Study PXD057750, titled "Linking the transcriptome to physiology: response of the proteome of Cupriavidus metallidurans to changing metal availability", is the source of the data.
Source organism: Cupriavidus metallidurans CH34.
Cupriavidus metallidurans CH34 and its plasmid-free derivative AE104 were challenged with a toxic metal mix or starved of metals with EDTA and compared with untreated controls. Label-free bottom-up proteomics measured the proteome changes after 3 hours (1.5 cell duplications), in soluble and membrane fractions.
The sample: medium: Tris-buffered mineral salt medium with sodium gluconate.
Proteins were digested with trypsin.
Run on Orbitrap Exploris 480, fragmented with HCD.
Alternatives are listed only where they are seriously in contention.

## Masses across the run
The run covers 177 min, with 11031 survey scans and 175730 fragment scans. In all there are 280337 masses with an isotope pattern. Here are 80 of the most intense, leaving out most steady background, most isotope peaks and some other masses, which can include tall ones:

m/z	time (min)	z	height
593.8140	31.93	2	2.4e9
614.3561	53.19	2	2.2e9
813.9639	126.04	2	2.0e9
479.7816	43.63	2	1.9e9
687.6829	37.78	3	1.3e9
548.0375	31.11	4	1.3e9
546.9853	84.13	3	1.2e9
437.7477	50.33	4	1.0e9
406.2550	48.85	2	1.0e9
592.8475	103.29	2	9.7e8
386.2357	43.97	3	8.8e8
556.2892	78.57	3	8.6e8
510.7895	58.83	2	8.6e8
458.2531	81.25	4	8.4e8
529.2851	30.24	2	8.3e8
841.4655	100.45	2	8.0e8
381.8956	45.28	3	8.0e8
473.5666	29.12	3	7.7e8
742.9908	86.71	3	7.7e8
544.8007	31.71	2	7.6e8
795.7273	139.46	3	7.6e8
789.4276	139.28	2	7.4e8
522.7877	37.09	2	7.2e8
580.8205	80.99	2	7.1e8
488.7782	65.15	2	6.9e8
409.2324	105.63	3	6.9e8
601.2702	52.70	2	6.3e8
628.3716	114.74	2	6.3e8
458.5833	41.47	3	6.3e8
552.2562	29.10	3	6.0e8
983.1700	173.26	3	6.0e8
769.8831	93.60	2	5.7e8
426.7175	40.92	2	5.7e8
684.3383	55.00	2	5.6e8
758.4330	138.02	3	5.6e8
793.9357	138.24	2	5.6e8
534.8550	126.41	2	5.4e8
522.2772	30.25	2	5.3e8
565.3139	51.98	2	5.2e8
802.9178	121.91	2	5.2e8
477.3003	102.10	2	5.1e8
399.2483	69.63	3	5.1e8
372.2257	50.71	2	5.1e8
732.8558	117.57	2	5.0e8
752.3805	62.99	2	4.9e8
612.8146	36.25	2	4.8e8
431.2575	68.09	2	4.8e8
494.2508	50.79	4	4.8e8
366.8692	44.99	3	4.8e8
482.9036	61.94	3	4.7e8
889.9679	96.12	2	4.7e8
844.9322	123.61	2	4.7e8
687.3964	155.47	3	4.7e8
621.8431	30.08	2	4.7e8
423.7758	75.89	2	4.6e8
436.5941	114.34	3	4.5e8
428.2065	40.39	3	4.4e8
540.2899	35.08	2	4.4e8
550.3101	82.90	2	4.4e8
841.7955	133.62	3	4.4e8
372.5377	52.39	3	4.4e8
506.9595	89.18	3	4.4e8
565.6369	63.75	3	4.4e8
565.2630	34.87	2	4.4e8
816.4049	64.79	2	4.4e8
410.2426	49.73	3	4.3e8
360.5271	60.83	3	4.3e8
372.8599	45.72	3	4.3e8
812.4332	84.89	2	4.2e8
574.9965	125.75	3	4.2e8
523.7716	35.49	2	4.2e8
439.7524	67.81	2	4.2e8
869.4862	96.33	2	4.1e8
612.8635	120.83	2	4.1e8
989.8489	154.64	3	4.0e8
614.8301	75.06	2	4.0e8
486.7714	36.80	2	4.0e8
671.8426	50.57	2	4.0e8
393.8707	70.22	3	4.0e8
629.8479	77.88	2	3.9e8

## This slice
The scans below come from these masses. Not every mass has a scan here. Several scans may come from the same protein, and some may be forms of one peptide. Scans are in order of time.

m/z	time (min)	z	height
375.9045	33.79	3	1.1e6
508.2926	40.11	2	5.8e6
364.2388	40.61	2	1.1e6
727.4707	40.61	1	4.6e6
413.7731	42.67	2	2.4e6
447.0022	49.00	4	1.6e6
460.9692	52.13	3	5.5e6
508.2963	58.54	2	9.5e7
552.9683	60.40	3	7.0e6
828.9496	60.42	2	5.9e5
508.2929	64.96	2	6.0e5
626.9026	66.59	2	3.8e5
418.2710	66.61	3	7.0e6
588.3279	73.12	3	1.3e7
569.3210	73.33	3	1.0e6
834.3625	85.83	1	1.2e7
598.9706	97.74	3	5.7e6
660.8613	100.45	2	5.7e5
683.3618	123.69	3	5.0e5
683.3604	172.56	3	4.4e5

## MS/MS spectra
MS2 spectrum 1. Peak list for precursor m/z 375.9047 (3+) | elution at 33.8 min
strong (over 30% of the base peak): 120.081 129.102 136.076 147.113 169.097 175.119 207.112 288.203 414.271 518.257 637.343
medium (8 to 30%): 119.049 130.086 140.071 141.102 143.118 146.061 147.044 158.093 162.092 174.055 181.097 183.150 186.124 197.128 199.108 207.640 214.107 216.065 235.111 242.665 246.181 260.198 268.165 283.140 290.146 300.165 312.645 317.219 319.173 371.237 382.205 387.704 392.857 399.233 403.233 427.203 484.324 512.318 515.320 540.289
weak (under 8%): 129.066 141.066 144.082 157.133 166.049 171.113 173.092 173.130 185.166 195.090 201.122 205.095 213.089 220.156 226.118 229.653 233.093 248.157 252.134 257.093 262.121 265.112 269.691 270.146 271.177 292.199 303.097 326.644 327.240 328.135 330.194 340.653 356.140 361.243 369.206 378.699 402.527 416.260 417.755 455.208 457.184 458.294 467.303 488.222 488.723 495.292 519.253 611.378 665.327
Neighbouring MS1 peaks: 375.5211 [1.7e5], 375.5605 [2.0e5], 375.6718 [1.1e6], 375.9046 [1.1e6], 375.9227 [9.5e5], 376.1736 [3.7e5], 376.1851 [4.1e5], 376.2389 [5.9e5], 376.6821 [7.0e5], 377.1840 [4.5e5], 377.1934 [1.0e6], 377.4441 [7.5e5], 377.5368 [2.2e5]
Sequence: GGK[Carbamidomethyl]VIVTPAVK (50%) / [Carbamidomethyl]-GGKVIVTPAVK (25%)
From: Large ribosomal subunit protein uL3 (rplC, Q1LI37), if the peptide is right
Matched peaks (first sequence): 129.102 [y1-H2O], 147.113 [y1], 414.271 [y4], 283.140 [b3-NH3], 512.318 [b5], 399.233 [b4], 130.086 [y1-NH3], 246.181 [y2], 515.320 [y5], 207.640 [y4^2], 317.219 [y3], 300.165 [b3], 371.237 [a4], 382.205 [b4-NH3], 484.324 [a5], 495.292 [b5-NH3], 611.378 [b6]

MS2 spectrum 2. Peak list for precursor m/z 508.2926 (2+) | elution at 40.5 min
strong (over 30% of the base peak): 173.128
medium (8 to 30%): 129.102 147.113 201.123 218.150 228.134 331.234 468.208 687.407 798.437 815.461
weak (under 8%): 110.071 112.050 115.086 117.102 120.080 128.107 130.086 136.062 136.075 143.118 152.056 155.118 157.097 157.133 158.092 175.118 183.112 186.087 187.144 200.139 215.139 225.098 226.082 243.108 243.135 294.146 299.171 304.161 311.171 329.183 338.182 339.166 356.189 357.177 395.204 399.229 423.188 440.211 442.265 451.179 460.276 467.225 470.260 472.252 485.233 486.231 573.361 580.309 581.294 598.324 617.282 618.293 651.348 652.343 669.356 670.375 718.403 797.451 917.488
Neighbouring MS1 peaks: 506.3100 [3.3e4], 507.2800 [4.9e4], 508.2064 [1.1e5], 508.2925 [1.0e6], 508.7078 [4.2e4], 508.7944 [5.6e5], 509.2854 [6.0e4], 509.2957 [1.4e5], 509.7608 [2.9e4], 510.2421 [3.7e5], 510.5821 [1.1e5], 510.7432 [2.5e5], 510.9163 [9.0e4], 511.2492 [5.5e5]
Sequence: TVQNLEIAK (99%)
From: Large ribosomal subunit protein uL3 (rplC, Q1LI37)
Matched peaks: 173.128 [a2], 815.461 [y7], 798.437 [b7], 201.123 [b2], 129.102 [y1-H2O], 147.113 [y1], 218.150 [y2], 687.407 [y6], 331.234 [y3], 228.134 [int VQ], 485.233 [int QNLE], 460.276 [y4], 339.166 [int NLE-H2O], 399.229 [y7-H2O^2], 357.177 [int NLE], 573.361 [y5], 130.086 [y1-NH3], 797.451 [y7-H2O], 243.108 [int QN], 311.171 [b3-H2O], 243.135 [int LE], 200.139 [y2-H2O], 442.265 [y4-H2O], 470.260 [int NLEI], 329.183 [b3], 215.139 [int LE-CO], 183.112 [b2-H2O], 670.375 [y6-NH3]

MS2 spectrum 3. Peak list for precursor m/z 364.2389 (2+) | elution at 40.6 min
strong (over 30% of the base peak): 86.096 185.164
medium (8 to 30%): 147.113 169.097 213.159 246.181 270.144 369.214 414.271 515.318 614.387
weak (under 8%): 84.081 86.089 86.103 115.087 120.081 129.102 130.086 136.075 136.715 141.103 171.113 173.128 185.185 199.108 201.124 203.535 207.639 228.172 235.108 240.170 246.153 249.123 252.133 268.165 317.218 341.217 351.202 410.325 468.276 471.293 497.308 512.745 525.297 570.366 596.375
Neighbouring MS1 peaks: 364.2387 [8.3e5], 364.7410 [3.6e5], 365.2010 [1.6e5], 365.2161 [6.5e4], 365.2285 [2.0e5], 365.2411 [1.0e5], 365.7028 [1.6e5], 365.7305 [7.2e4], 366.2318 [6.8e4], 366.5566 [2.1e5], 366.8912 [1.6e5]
Sequence: IVTPAVK (99%)
From: Large ribosomal subunit protein uL3 (rplC, Q1LI37)
Matched peaks: 86.096 [imm L/I], 185.164 [a2], 414.271 [y4], 515.318 [y5], 614.387 [y6], 270.144 [int TPA], 246.181 [y2], 213.159 [b2], 169.097 [int PA], 369.214 [int VTPA], 147.113 [y1], 268.165 [int PAV], 129.102 [y1-H2O], 497.308 [y5-H2O], 317.218 [y3], 596.375 [y6-H2O], 84.081 [imm K-NH3], 252.133 [int TPA-H2O], 130.086 [y1-NH3], 199.108 [int TP], 171.113 [int AV], 201.124 [int VT], 207.639 [y4^2], 173.128 [int VT-CO], 141.103 [int PA-CO], 228.172 [y2-H2O]

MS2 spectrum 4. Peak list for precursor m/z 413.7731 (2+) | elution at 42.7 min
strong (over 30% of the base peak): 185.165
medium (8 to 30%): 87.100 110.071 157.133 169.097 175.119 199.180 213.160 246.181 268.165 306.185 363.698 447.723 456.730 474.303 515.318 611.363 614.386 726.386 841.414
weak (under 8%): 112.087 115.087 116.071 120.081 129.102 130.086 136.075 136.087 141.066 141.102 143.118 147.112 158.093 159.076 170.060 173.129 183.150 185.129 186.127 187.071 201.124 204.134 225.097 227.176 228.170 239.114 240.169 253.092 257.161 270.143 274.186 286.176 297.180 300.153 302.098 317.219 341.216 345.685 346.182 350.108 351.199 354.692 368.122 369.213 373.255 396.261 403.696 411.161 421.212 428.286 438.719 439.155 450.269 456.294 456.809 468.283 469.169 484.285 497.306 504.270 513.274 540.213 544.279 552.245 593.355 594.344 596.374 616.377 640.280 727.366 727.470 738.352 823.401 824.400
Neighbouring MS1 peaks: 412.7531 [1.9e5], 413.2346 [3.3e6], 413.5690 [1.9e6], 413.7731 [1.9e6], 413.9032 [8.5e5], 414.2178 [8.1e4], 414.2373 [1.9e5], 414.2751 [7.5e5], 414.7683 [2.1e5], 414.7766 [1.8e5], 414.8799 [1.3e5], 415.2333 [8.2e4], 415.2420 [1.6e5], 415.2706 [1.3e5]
Against scan 3, the neutral mass is about 99.07 Da heavier. The peaks in common include that scan's y1, y2, y3, y5 and y6.
Sequence: VIVTPAVK (90%)
From: Large ribosomal subunit protein uL3 (rplC, Q1LI37)
Matched peaks: 185.165 [a2], 213.160 [b2], 614.386 [y6], 268.165 [int PAV], 246.181 [y2], 515.318 [y5], 147.112 [y1], 369.213 [int VTPA], 129.102 [y1-H2O], 596.374 [y6-H2O], 727.470 [y7], 130.086 [y1-NH3], 317.219 [y3], 270.143 [int TPA], 497.306 [y5-H2O], 396.261 [y4-H2O], 228.170 [y2-H2O]

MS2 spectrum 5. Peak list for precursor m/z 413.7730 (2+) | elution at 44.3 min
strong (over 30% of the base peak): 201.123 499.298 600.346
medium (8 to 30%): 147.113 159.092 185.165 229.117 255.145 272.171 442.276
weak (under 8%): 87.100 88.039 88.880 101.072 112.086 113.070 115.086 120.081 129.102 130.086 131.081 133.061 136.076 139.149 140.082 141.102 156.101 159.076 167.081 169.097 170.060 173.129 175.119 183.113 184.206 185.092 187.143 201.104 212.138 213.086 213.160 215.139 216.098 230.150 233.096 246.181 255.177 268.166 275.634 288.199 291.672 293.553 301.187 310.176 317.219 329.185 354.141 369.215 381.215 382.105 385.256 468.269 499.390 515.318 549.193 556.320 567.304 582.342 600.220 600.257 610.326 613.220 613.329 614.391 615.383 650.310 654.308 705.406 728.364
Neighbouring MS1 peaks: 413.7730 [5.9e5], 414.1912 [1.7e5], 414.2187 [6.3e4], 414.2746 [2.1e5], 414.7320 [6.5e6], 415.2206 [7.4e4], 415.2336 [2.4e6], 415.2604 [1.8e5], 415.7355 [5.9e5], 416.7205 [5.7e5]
Same precursor as scan 4, but 2 min later. Shared peaks include scan 4's b2, y1, y2, y3, y5 and y6.
Sequence: VIVTPAVK (70%)
From: Large ribosomal subunit protein uL3 (rplC, Q1LI37), if the peptide is right
Matched peaks: 185.165 [a2], 147.113 [y1], 614.391 [y6], 129.102 [y1-H2O], 130.086 [y1-NH3], 213.160 [b2], 515.318 [y5], 246.181 [y2], 317.219 [y3]

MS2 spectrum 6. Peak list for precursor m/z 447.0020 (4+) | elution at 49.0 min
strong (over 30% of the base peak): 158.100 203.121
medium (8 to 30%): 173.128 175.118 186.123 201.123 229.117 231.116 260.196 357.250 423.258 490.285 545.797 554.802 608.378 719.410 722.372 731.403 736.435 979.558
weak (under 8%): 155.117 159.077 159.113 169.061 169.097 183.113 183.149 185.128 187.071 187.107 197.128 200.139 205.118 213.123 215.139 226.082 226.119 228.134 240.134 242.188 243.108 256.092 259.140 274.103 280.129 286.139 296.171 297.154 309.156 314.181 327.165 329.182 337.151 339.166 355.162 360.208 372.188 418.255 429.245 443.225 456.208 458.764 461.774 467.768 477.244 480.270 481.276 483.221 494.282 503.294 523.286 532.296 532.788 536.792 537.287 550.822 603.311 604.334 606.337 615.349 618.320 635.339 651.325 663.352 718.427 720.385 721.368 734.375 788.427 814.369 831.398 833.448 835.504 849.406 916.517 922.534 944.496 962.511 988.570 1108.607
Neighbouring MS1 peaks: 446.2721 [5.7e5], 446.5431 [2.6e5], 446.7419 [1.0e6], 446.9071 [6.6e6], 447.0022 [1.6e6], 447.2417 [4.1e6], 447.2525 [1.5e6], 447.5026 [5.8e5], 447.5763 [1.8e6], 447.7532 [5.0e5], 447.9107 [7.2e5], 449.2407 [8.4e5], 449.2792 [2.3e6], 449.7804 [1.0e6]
Compared with scan 2, this peptide measures about 769.41 Da heavier. Shared peaks include scan 2's b2 and b3. Shifted by that mass: that scan's y1 to 916.517 (y7 here).
Sequence: TVQNLEIAK[Carbamidomethyl]IDAERK (75%)
From: Large ribosomal subunit protein uL3 (rplC, Q1LI37), if the peptide is right
Matched peaks: 201.123 [b2], 173.128 [a2], 731.403 [y6], 494.282 [y8^2], 618.320 [y5], 550.822 [y9^2], 458.764 [y7^2], 503.294 [y4], 615.349 [y10^2], 329.182 [b3], 916.517 [y7], 606.337 [y10-H2O^2], 443.225 [b4], 183.113 [b2-H2O]

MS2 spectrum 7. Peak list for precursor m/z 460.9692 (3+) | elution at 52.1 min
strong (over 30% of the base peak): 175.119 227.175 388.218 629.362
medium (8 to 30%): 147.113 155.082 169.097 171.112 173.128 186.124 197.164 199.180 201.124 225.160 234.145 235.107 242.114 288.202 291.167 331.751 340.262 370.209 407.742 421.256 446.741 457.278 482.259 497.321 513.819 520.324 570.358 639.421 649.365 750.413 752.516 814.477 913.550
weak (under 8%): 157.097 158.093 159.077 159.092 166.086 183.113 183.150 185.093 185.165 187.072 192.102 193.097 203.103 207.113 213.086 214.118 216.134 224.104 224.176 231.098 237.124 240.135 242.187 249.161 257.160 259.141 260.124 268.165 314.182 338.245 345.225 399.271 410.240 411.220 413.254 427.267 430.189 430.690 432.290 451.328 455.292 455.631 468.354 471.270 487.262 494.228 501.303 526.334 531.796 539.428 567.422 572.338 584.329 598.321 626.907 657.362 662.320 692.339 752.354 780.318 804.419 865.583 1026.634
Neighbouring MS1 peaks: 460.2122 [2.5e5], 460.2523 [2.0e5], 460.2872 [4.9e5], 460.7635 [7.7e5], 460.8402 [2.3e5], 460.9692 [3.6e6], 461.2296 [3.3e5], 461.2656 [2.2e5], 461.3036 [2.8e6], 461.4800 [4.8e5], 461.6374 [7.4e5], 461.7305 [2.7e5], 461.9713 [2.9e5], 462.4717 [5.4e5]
Sequence: KLLLVK[Carbamidomethyl]GAIPGSK (90%)
From: Large ribosomal subunit protein uL3 (rplC, Q1LI37)
Matched peaks: 388.218 [y4], 629.362 [y7], 147.113 [y1], 814.477 [y8], 234.145 [y2], 242.114 [int PGS], 407.742 [y8^2], 340.262 [int LLL], 291.167 [y3], 513.819 [y10^2], 370.209 [y4-H2O], 570.358 [y11^2], 225.160 [b2-NH3], 913.550 [y9], 457.278 [y9^2], 268.165 [int IPG], 338.245 [b3-NH3], 216.134 [y2-H2O], 427.267 [int K[Carbamidomethyl]GAI], 501.303 [y5], 451.328 [b4-NH3], 626.907 [y12^2], 468.354 [b4], 224.104 [int PGS-H2O], 455.631 [precursor-NH3^3 M+1], 1026.634 [y10], 432.290 [b8-NH3^2], 242.187 [b2], 224.176 [b2-H2O], 539.428 [a5], 455.292 [precursor-NH3^3], 567.422 [b5], 314.182 [int K[Carbamidomethyl]GA], 413.254 [int VK[Carbamidomethyl]GA], 572.338 [y6]

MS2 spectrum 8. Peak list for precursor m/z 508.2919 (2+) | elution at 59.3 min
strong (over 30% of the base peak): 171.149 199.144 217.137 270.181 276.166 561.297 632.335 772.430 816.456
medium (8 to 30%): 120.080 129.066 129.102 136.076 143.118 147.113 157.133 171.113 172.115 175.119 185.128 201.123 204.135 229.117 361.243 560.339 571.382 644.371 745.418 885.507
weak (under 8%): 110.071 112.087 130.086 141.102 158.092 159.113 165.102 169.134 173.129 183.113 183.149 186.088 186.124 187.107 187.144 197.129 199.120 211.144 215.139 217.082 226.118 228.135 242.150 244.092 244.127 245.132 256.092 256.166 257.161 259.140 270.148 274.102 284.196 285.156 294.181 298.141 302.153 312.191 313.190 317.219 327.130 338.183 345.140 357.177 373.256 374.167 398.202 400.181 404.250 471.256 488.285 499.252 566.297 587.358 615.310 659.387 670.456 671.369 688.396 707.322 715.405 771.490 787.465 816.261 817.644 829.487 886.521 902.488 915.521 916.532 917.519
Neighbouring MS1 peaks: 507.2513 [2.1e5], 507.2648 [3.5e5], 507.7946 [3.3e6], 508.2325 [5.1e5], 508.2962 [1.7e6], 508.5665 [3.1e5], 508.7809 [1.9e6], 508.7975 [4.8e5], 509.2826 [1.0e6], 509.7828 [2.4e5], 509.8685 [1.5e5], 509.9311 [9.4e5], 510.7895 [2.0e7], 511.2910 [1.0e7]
Sequence: IDVQGVSIGK (90%)
From: Large ribosomal subunit protein uL3 (rplC, Q1LI37)
Matched peaks: 229.117 [b2], 129.102 [y1-H2O], 201.123 [a2], 560.339 [y6], 147.113 [y1], 204.135 [y2], 902.488 [y9], 404.250 [y4], 688.396 [y7], 671.369 [y7-NH3], 187.107 [y2-NH3], 317.219 [y3], 787.465 [y8], 130.086 [y1-NH3], 186.124 [y2-H2O]
Further peaks fit a co-eluting peptide: VVAIAGIDTR (2+, m/z 507.80): 175.119 [y1], 199.144 [b2], 270.181 [b3], 276.166 [y2], 561.297 [y5], 632.335 [y6], 745.418 [y7], 816.456 [y8], 915.521 [y9]

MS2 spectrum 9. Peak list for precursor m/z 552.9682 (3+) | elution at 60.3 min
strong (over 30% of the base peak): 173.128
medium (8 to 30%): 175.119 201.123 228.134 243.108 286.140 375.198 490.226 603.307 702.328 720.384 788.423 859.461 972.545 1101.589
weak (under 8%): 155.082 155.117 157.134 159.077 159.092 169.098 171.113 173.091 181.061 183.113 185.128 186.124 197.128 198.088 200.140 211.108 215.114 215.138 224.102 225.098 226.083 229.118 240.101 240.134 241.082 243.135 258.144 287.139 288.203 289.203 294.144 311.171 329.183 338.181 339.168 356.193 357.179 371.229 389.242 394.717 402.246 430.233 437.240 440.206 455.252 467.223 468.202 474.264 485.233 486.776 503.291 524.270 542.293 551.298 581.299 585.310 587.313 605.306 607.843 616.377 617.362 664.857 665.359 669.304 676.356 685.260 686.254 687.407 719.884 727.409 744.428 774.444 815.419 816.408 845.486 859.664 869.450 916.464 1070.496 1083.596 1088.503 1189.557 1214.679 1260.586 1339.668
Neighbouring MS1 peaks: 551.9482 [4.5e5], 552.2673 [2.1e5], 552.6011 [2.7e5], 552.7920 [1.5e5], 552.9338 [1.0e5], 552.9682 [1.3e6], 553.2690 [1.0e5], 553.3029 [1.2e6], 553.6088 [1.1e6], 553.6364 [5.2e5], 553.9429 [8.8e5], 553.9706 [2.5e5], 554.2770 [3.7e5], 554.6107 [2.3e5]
Compared with scan 2, this peptide measures about 641.31 Da heavier. The peaks in common include scan 2's b2 and b3. Shifted by that mass: scan 2's y1 to 788.423 (y6 here), y2 to 859.461 (y7 here), y3 to 972.545 (y8 here), y4 to 1101.589 (y9 here), y5 to 1214.679 (y10 here).
Sequence: TVQNLEIAK[Carbamidomethyl]IDAER (90%)
From: Large ribosomal subunit protein uL3 (rplC, Q1LI37)
Matched peaks: 173.128 [a2], 859.461 [y7], 201.123 [b2], 603.307 [y5], 972.545 [y8], 175.119 [y1], 1101.589 [y9], 375.198 [y3], 788.423 [y6], 720.384 [y12-NH3^2], 490.226 [y4], 243.108 [int QN], 228.134 [int VQ], 339.168 [int NLE-H2O], 430.233 [y7^2], 719.884 [y12-H2O^2], 486.776 [y8^2], 357.179 [int NLE], 311.171 [b3-H2O], 551.298 [y9^2], 1214.679 [y10], 200.140 [int VQ-CO], 243.135 [int LE], 542.293 [y9-H2O^2], 394.717 [y6^2], 607.843 [y10^2], 356.193 [int QNL], 229.118 [int ID], 215.114 [int QN-CO], 185.128 [int IA], 665.359 [y11^2 M+1], 664.857 [y11^2], 215.138 [int LE-CO], 157.134 [int IA-CO], 485.233 [int QNLE], 287.139 [y2-NH3], 329.183 [b3], 183.113 [b2-H2O]

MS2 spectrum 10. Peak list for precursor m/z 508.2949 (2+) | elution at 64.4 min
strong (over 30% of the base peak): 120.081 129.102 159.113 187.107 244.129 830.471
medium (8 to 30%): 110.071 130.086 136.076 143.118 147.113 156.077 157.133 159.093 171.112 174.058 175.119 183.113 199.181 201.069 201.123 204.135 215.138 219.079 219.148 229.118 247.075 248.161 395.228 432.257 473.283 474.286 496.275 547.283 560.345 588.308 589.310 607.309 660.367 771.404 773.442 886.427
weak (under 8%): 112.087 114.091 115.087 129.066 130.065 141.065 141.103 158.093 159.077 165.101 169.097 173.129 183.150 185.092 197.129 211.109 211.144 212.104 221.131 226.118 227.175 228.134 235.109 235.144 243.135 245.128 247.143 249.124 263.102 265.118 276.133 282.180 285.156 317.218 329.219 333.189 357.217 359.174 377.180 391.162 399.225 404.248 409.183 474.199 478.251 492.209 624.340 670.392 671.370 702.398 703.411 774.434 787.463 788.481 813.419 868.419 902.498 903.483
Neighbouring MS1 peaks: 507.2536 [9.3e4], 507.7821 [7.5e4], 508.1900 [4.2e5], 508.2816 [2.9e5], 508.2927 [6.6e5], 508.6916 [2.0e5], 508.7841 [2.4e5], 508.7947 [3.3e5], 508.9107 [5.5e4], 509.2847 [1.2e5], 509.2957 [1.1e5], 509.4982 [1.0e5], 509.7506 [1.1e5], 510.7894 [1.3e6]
Same precursor as scan 8, but 5 min later. Shared peaks include that scan's b2, y1, y2, y3, y4, y6, y8 and y9.
Sequence: IDVQGVSIGK (90%)
From: Large ribosomal subunit protein uL3 (rplC, Q1LI37)
Matched peaks: 129.102 [y1-H2O], 187.107 [y2-NH3], 147.113 [y1], 229.118 [b2], 560.345 [y6], 201.123 [a2], 130.086 [y1-NH3], 204.135 [y2], 902.498 [y9], 404.248 [y4], 671.370 [y7-NH3], 317.218 [y3], 787.463 [y8], 211.109 [b2-H2O], 670.392 [y7-H2O]
Further peaks fit a co-eluting peptide: MDFQTFTK (2+, m/z 509.24): 247.075 [b2], 248.161 [y2], 395.228 [y3], 496.275 [y4], 624.340 [y5], 771.404 [y6], 886.427 [y7]

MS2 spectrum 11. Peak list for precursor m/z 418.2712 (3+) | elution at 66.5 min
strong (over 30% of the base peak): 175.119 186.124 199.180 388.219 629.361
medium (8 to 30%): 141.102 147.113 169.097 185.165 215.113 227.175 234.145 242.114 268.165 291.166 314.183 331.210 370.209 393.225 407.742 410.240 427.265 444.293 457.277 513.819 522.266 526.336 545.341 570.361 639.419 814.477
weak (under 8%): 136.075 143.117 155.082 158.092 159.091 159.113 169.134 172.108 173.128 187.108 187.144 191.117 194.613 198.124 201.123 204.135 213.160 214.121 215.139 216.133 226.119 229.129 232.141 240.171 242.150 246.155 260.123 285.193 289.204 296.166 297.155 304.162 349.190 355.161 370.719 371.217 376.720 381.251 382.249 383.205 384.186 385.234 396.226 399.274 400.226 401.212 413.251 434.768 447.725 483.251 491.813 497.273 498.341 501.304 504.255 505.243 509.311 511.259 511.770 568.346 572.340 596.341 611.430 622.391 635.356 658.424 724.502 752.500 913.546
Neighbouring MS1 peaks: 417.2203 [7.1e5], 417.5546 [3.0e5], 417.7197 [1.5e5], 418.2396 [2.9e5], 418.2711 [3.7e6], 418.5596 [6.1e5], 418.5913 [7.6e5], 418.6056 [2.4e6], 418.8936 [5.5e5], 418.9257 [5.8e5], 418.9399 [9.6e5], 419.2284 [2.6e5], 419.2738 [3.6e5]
Against scan 7, the neutral mass is about 128.09 Da lighter. The peaks in common include scan 7's y6, y7, y8, y8^2, y9, y9^2, y10^2 and y11^2.
Sequence: LLLVK[Carbamidomethyl]GAIPGSK (90%)
From: Large ribosomal subunit protein uL3 (rplC, Q1LI37)
Matched peaks: 388.219 [y4], 199.180 [a2], 629.361 [y7], 227.175 [b2], 407.742 [y8^2], 185.165 [int LV-CO], 147.113 [y1], 814.477 [y8], 545.341 [b11-NH3^2], 513.819 [y10^2], 457.277 [y9^2], 291.166 [y3], 234.145 [y2], 268.165 [int IPG], 370.209 [y4-H2O], 314.183 [int K[Carbamidomethyl]GA], 427.265 [int K[Carbamidomethyl]GAI], 242.114 [int PGS], 570.361 [y11^2], 216.133 [y2-H2O], 194.613 [y4^2], 913.546 [y9], 155.082 [int PG], 501.304 [y5], 752.500 [b7], 242.150 [y5-H2O^2], 285.193 [int VK[Carbamidomethyl]], 213.160 [int LV], 572.340 [y6], 413.251 [int VK[Carbamidomethyl]GA]

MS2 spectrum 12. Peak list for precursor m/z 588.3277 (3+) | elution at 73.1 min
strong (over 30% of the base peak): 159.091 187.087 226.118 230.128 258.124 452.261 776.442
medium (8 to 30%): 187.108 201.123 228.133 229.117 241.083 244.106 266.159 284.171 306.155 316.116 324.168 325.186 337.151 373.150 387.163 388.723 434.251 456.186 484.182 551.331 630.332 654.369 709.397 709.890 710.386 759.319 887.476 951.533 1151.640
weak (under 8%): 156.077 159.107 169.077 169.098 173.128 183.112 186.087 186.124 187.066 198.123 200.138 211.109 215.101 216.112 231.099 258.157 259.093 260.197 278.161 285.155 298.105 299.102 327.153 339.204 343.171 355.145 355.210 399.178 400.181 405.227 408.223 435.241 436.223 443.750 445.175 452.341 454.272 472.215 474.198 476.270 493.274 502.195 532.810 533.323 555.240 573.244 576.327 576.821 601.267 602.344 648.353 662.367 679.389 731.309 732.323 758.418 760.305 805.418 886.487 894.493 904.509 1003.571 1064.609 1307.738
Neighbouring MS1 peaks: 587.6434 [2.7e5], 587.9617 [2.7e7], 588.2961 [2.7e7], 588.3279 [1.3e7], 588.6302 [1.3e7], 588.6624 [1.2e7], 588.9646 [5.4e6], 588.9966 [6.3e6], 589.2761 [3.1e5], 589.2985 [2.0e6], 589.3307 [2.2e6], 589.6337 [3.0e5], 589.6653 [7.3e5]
Sequence: IDVQGVSIGK[Carbamidomethyl]GYAGTIK (30%) / IDVQGVSIGKGYAGTIK[Carbamidomethyl] (5%)
From: Large ribosomal subunit protein uL3 (rplC, Q1LI37), if the peptide is right
Matched peaks (first sequence): 951.533 [y9], 229.117 [b2], 709.397 [y7], 1151.640 [y11], 201.123 [a2], 710.386 [y14-NH3^2 M+1], 654.369 [y13^2], 709.890 [y14-NH3^2], 1064.609 [y10], 1307.738 [y13], 532.810 [y10^2], 476.270 [y9^2], 260.197 [y2], 211.109 [b2-H2O], 894.493 [y8], 576.327 [y11^2]

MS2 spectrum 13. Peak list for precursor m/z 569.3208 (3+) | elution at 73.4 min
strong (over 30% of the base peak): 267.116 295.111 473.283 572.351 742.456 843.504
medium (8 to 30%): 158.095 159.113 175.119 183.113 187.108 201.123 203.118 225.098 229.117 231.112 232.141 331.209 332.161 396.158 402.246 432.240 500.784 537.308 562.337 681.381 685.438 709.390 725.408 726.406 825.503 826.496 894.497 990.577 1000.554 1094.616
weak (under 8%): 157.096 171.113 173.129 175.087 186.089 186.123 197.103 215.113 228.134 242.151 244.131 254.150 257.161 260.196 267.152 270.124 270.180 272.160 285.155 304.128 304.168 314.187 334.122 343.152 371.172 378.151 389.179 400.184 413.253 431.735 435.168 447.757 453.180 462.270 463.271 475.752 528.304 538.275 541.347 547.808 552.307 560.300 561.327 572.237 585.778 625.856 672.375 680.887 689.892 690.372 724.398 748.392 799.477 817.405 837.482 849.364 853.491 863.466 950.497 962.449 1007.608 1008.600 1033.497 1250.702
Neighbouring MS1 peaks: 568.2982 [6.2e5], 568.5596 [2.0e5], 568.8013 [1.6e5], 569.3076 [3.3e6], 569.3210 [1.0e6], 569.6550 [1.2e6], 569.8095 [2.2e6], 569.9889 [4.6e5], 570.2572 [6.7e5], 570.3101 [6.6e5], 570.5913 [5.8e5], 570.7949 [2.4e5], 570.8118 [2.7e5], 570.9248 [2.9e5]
Relative to scan 10, the neutral mass is about 690.37 Da heavier. Shared peaks include that scan's b2. Shifted by that mass: scan 10's y1 to 837.482 (y8 here), y2 to 894.497 (y9 here), y4 to 1094.616 (y11 here), y6 to 1250.702 (y13 here).
Sequence: IDVQGVSIGKGYAGTIK (90%)
From: Large ribosomal subunit protein uL3 (rplC, Q1LI37)
Matched peaks: 201.123 [a2], 229.117 [b2], 894.497 [y9], 990.577 [y10-NH3], 1094.616 [y11], 681.381 [y14-NH3^2], 709.390 [y7], 625.856 [y13^2], 1250.702 [y13], 680.887 [y14-H2O^2], 689.892 [y14^2], 547.808 [y11^2], 260.196 [y2], 447.757 [y9^2], 837.482 [y8], 1007.608 [y10]
Further peaks fit a co-eluting peptide: M[Oxidation]FTGIVAAVGR (2+, m/z 569.31): 175.119 [y1], 232.141 [y2], 295.111 [b2], 331.209 [y3], 396.158 [b3], 402.246 [y4], 453.180 [b4], 473.283 [y5], 572.351 [y6], 685.438 [y7], 742.456 [y8], 843.504 [y9]

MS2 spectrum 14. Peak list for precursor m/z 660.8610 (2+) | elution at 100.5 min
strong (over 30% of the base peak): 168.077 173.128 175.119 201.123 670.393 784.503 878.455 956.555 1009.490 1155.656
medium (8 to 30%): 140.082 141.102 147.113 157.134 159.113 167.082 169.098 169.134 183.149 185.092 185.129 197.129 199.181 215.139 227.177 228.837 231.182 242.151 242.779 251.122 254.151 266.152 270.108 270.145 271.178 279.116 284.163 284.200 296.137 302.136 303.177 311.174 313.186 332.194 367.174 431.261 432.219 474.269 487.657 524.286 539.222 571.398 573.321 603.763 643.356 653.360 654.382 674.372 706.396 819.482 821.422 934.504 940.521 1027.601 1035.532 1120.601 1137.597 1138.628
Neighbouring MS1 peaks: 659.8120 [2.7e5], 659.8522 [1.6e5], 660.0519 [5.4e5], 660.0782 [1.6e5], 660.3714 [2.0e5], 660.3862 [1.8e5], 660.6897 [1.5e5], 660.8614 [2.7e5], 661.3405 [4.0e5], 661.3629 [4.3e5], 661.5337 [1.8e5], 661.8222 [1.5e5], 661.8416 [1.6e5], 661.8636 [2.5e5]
Sequence: SLSVDLFQVGQK (99%)
From: Large ribosomal subunit protein uL3 (rplC, Q1LI37)
Matched peaks: 173.128 [a2], 201.123 [b2], 934.504 [y8], 147.113 [y1], 1120.601 [y10], 270.145 [b3-H2O], 819.482 [y7], 332.194 [y3], 302.136 [int SVD], 706.396 [y6], 431.261 [y4]

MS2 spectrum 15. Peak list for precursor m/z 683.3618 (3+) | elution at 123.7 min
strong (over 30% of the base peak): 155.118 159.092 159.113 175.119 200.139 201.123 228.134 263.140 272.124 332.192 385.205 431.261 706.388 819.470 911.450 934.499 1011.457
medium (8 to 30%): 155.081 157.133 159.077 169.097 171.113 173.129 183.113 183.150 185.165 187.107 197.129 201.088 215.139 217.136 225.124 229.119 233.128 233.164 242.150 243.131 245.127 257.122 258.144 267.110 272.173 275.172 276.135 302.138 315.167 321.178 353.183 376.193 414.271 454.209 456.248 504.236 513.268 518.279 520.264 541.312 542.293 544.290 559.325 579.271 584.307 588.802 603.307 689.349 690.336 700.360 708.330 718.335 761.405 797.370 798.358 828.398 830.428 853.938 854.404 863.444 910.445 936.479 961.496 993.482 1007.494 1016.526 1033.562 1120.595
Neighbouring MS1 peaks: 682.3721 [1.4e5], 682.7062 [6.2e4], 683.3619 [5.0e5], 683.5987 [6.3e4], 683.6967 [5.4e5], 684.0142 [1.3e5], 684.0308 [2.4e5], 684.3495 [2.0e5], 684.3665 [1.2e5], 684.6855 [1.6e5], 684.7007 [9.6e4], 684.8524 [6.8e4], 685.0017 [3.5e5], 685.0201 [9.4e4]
Against scan 14, this peptide measures about 727.36 Da heavier. Recurring here: scan 14's y3, y4, y6, y7, y8 and y10.
Sequence: AAELQAGSSLSVDLFQVGQK (99%)
From: Large ribosomal subunit protein uL3 (rplC, Q1LI37)
Matched peaks: 934.499 [y8], 706.388 [y6], 332.192 [y3], 272.124 [b3], 911.450 [b10-NH3], 431.261 [y4], 819.470 [y7], 385.205 [b4], 1033.562 [y9], 513.268 [b5], 1120.595 [y10], 559.325 [y5], 584.307 [b6], 275.172 [y2], 1016.526 [y9-NH3], 689.349 [y6-NH3], 258.144 [y2-NH3], 797.370 [b9-H2O], 542.293 [y5-NH3], 798.358 [b9-NH3], 257.122 [int QAG], 315.167 [y3-NH3]

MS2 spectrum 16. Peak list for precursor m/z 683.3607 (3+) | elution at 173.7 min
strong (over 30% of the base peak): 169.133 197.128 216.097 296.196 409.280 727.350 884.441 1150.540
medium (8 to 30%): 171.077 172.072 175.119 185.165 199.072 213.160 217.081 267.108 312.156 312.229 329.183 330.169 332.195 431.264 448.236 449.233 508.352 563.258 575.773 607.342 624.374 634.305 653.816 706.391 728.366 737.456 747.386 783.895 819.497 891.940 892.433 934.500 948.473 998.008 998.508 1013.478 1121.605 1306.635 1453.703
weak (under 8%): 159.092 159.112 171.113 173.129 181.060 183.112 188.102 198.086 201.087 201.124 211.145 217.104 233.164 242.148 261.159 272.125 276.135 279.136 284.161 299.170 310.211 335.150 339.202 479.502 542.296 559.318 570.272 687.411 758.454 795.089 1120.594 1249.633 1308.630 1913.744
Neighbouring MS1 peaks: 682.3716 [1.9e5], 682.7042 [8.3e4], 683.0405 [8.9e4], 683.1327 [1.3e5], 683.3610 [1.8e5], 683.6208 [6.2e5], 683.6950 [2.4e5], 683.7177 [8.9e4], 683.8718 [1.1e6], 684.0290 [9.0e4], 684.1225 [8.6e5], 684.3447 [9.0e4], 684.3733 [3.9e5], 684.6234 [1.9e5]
The same precursor as scan 15, but 50 min later. The peaks in common include scan 15's b3, y3, y4, y5, y6, y8 and y10.
Sequence: AAELQAGSSLSVDLFQVGQK (90%)
From: Large ribosomal subunit protein uL3 (rplC, Q1LI37)
Matched peaks: 332.195 [y3], 934.500 [y8], 706.391 [y6], 728.366 [b8], 431.264 [y4], 542.296 [y5-NH3], 559.318 [y5], 272.125 [b3], 1120.594 [y10]
Further peaks fit a co-eluting peptide: TNLPVVLVISEIFGVHEHIADIC[Carbamidomethyl]R (4+, m/z 683.62): 175.119 [y1], 216.097 [b2], 329.183 [b3], 335.150 [y2], 448.236 [y3], 624.374 [b6], 634.305 [y5], 737.456 [b7], 747.386 [y6], 884.441 [y7], 1150.540 [y9], 1306.635 [y11], 1453.703 [y12]

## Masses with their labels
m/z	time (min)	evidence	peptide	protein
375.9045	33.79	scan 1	GGK[Carbamidomethyl]VIVTPAVK (only a guess)	rplC, if the peptide is right
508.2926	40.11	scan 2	TVQNLEIAK	rplC
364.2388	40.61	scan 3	IVTPAVK	rplC
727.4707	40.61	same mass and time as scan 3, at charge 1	IVTPAVK	rplC
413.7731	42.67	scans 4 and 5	VIVTPAVK	rplC
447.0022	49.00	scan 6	TVQNLEIAK[Carbamidomethyl]IDAERK (uncertain)	rplC, if the peptide is right
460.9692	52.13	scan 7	KLLLVK[Carbamidomethyl]GAIPGSK	rplC
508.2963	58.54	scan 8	IDVQGVSIGK	rplC
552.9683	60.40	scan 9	TVQNLEIAK[Carbamidomethyl]IDAER	rplC
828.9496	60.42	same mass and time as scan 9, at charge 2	TVQNLEIAK[Carbamidomethyl]IDAER	rplC
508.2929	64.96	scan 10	IDVQGVSIGK	rplC
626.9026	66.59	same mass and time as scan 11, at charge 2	LLLVK[Carbamidomethyl]GAIPGSK	rplC
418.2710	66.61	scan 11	LLLVK[Carbamidomethyl]GAIPGSK	rplC
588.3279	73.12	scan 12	IDVQGVSIGK[Carbamidomethyl]GYAGTIK (only a guess)	rplC, if the peptide is right
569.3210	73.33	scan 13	IDVQGVSIGKGYAGTIK	rplC
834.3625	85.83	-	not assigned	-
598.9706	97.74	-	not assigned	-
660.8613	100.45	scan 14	SLSVDLFQVGQK	rplC
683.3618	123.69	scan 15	AAELQAGSSLSVDLFQVGQK	rplC
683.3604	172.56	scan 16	AAELQAGSSLSVDLFQVGQK	rplC

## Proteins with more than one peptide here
- Scans 2, 3, 4, 7, 8, 9, 10, 11, 13, 14, 15 and 16: 10 peptides of Large ribosomal subunit protein uL3 (rplC, Q1LI37). These scans cover residues 90-126, 174-200 and 204-211 of its 214 residues. Scans 1, 5, 6 and 12 may belong here too.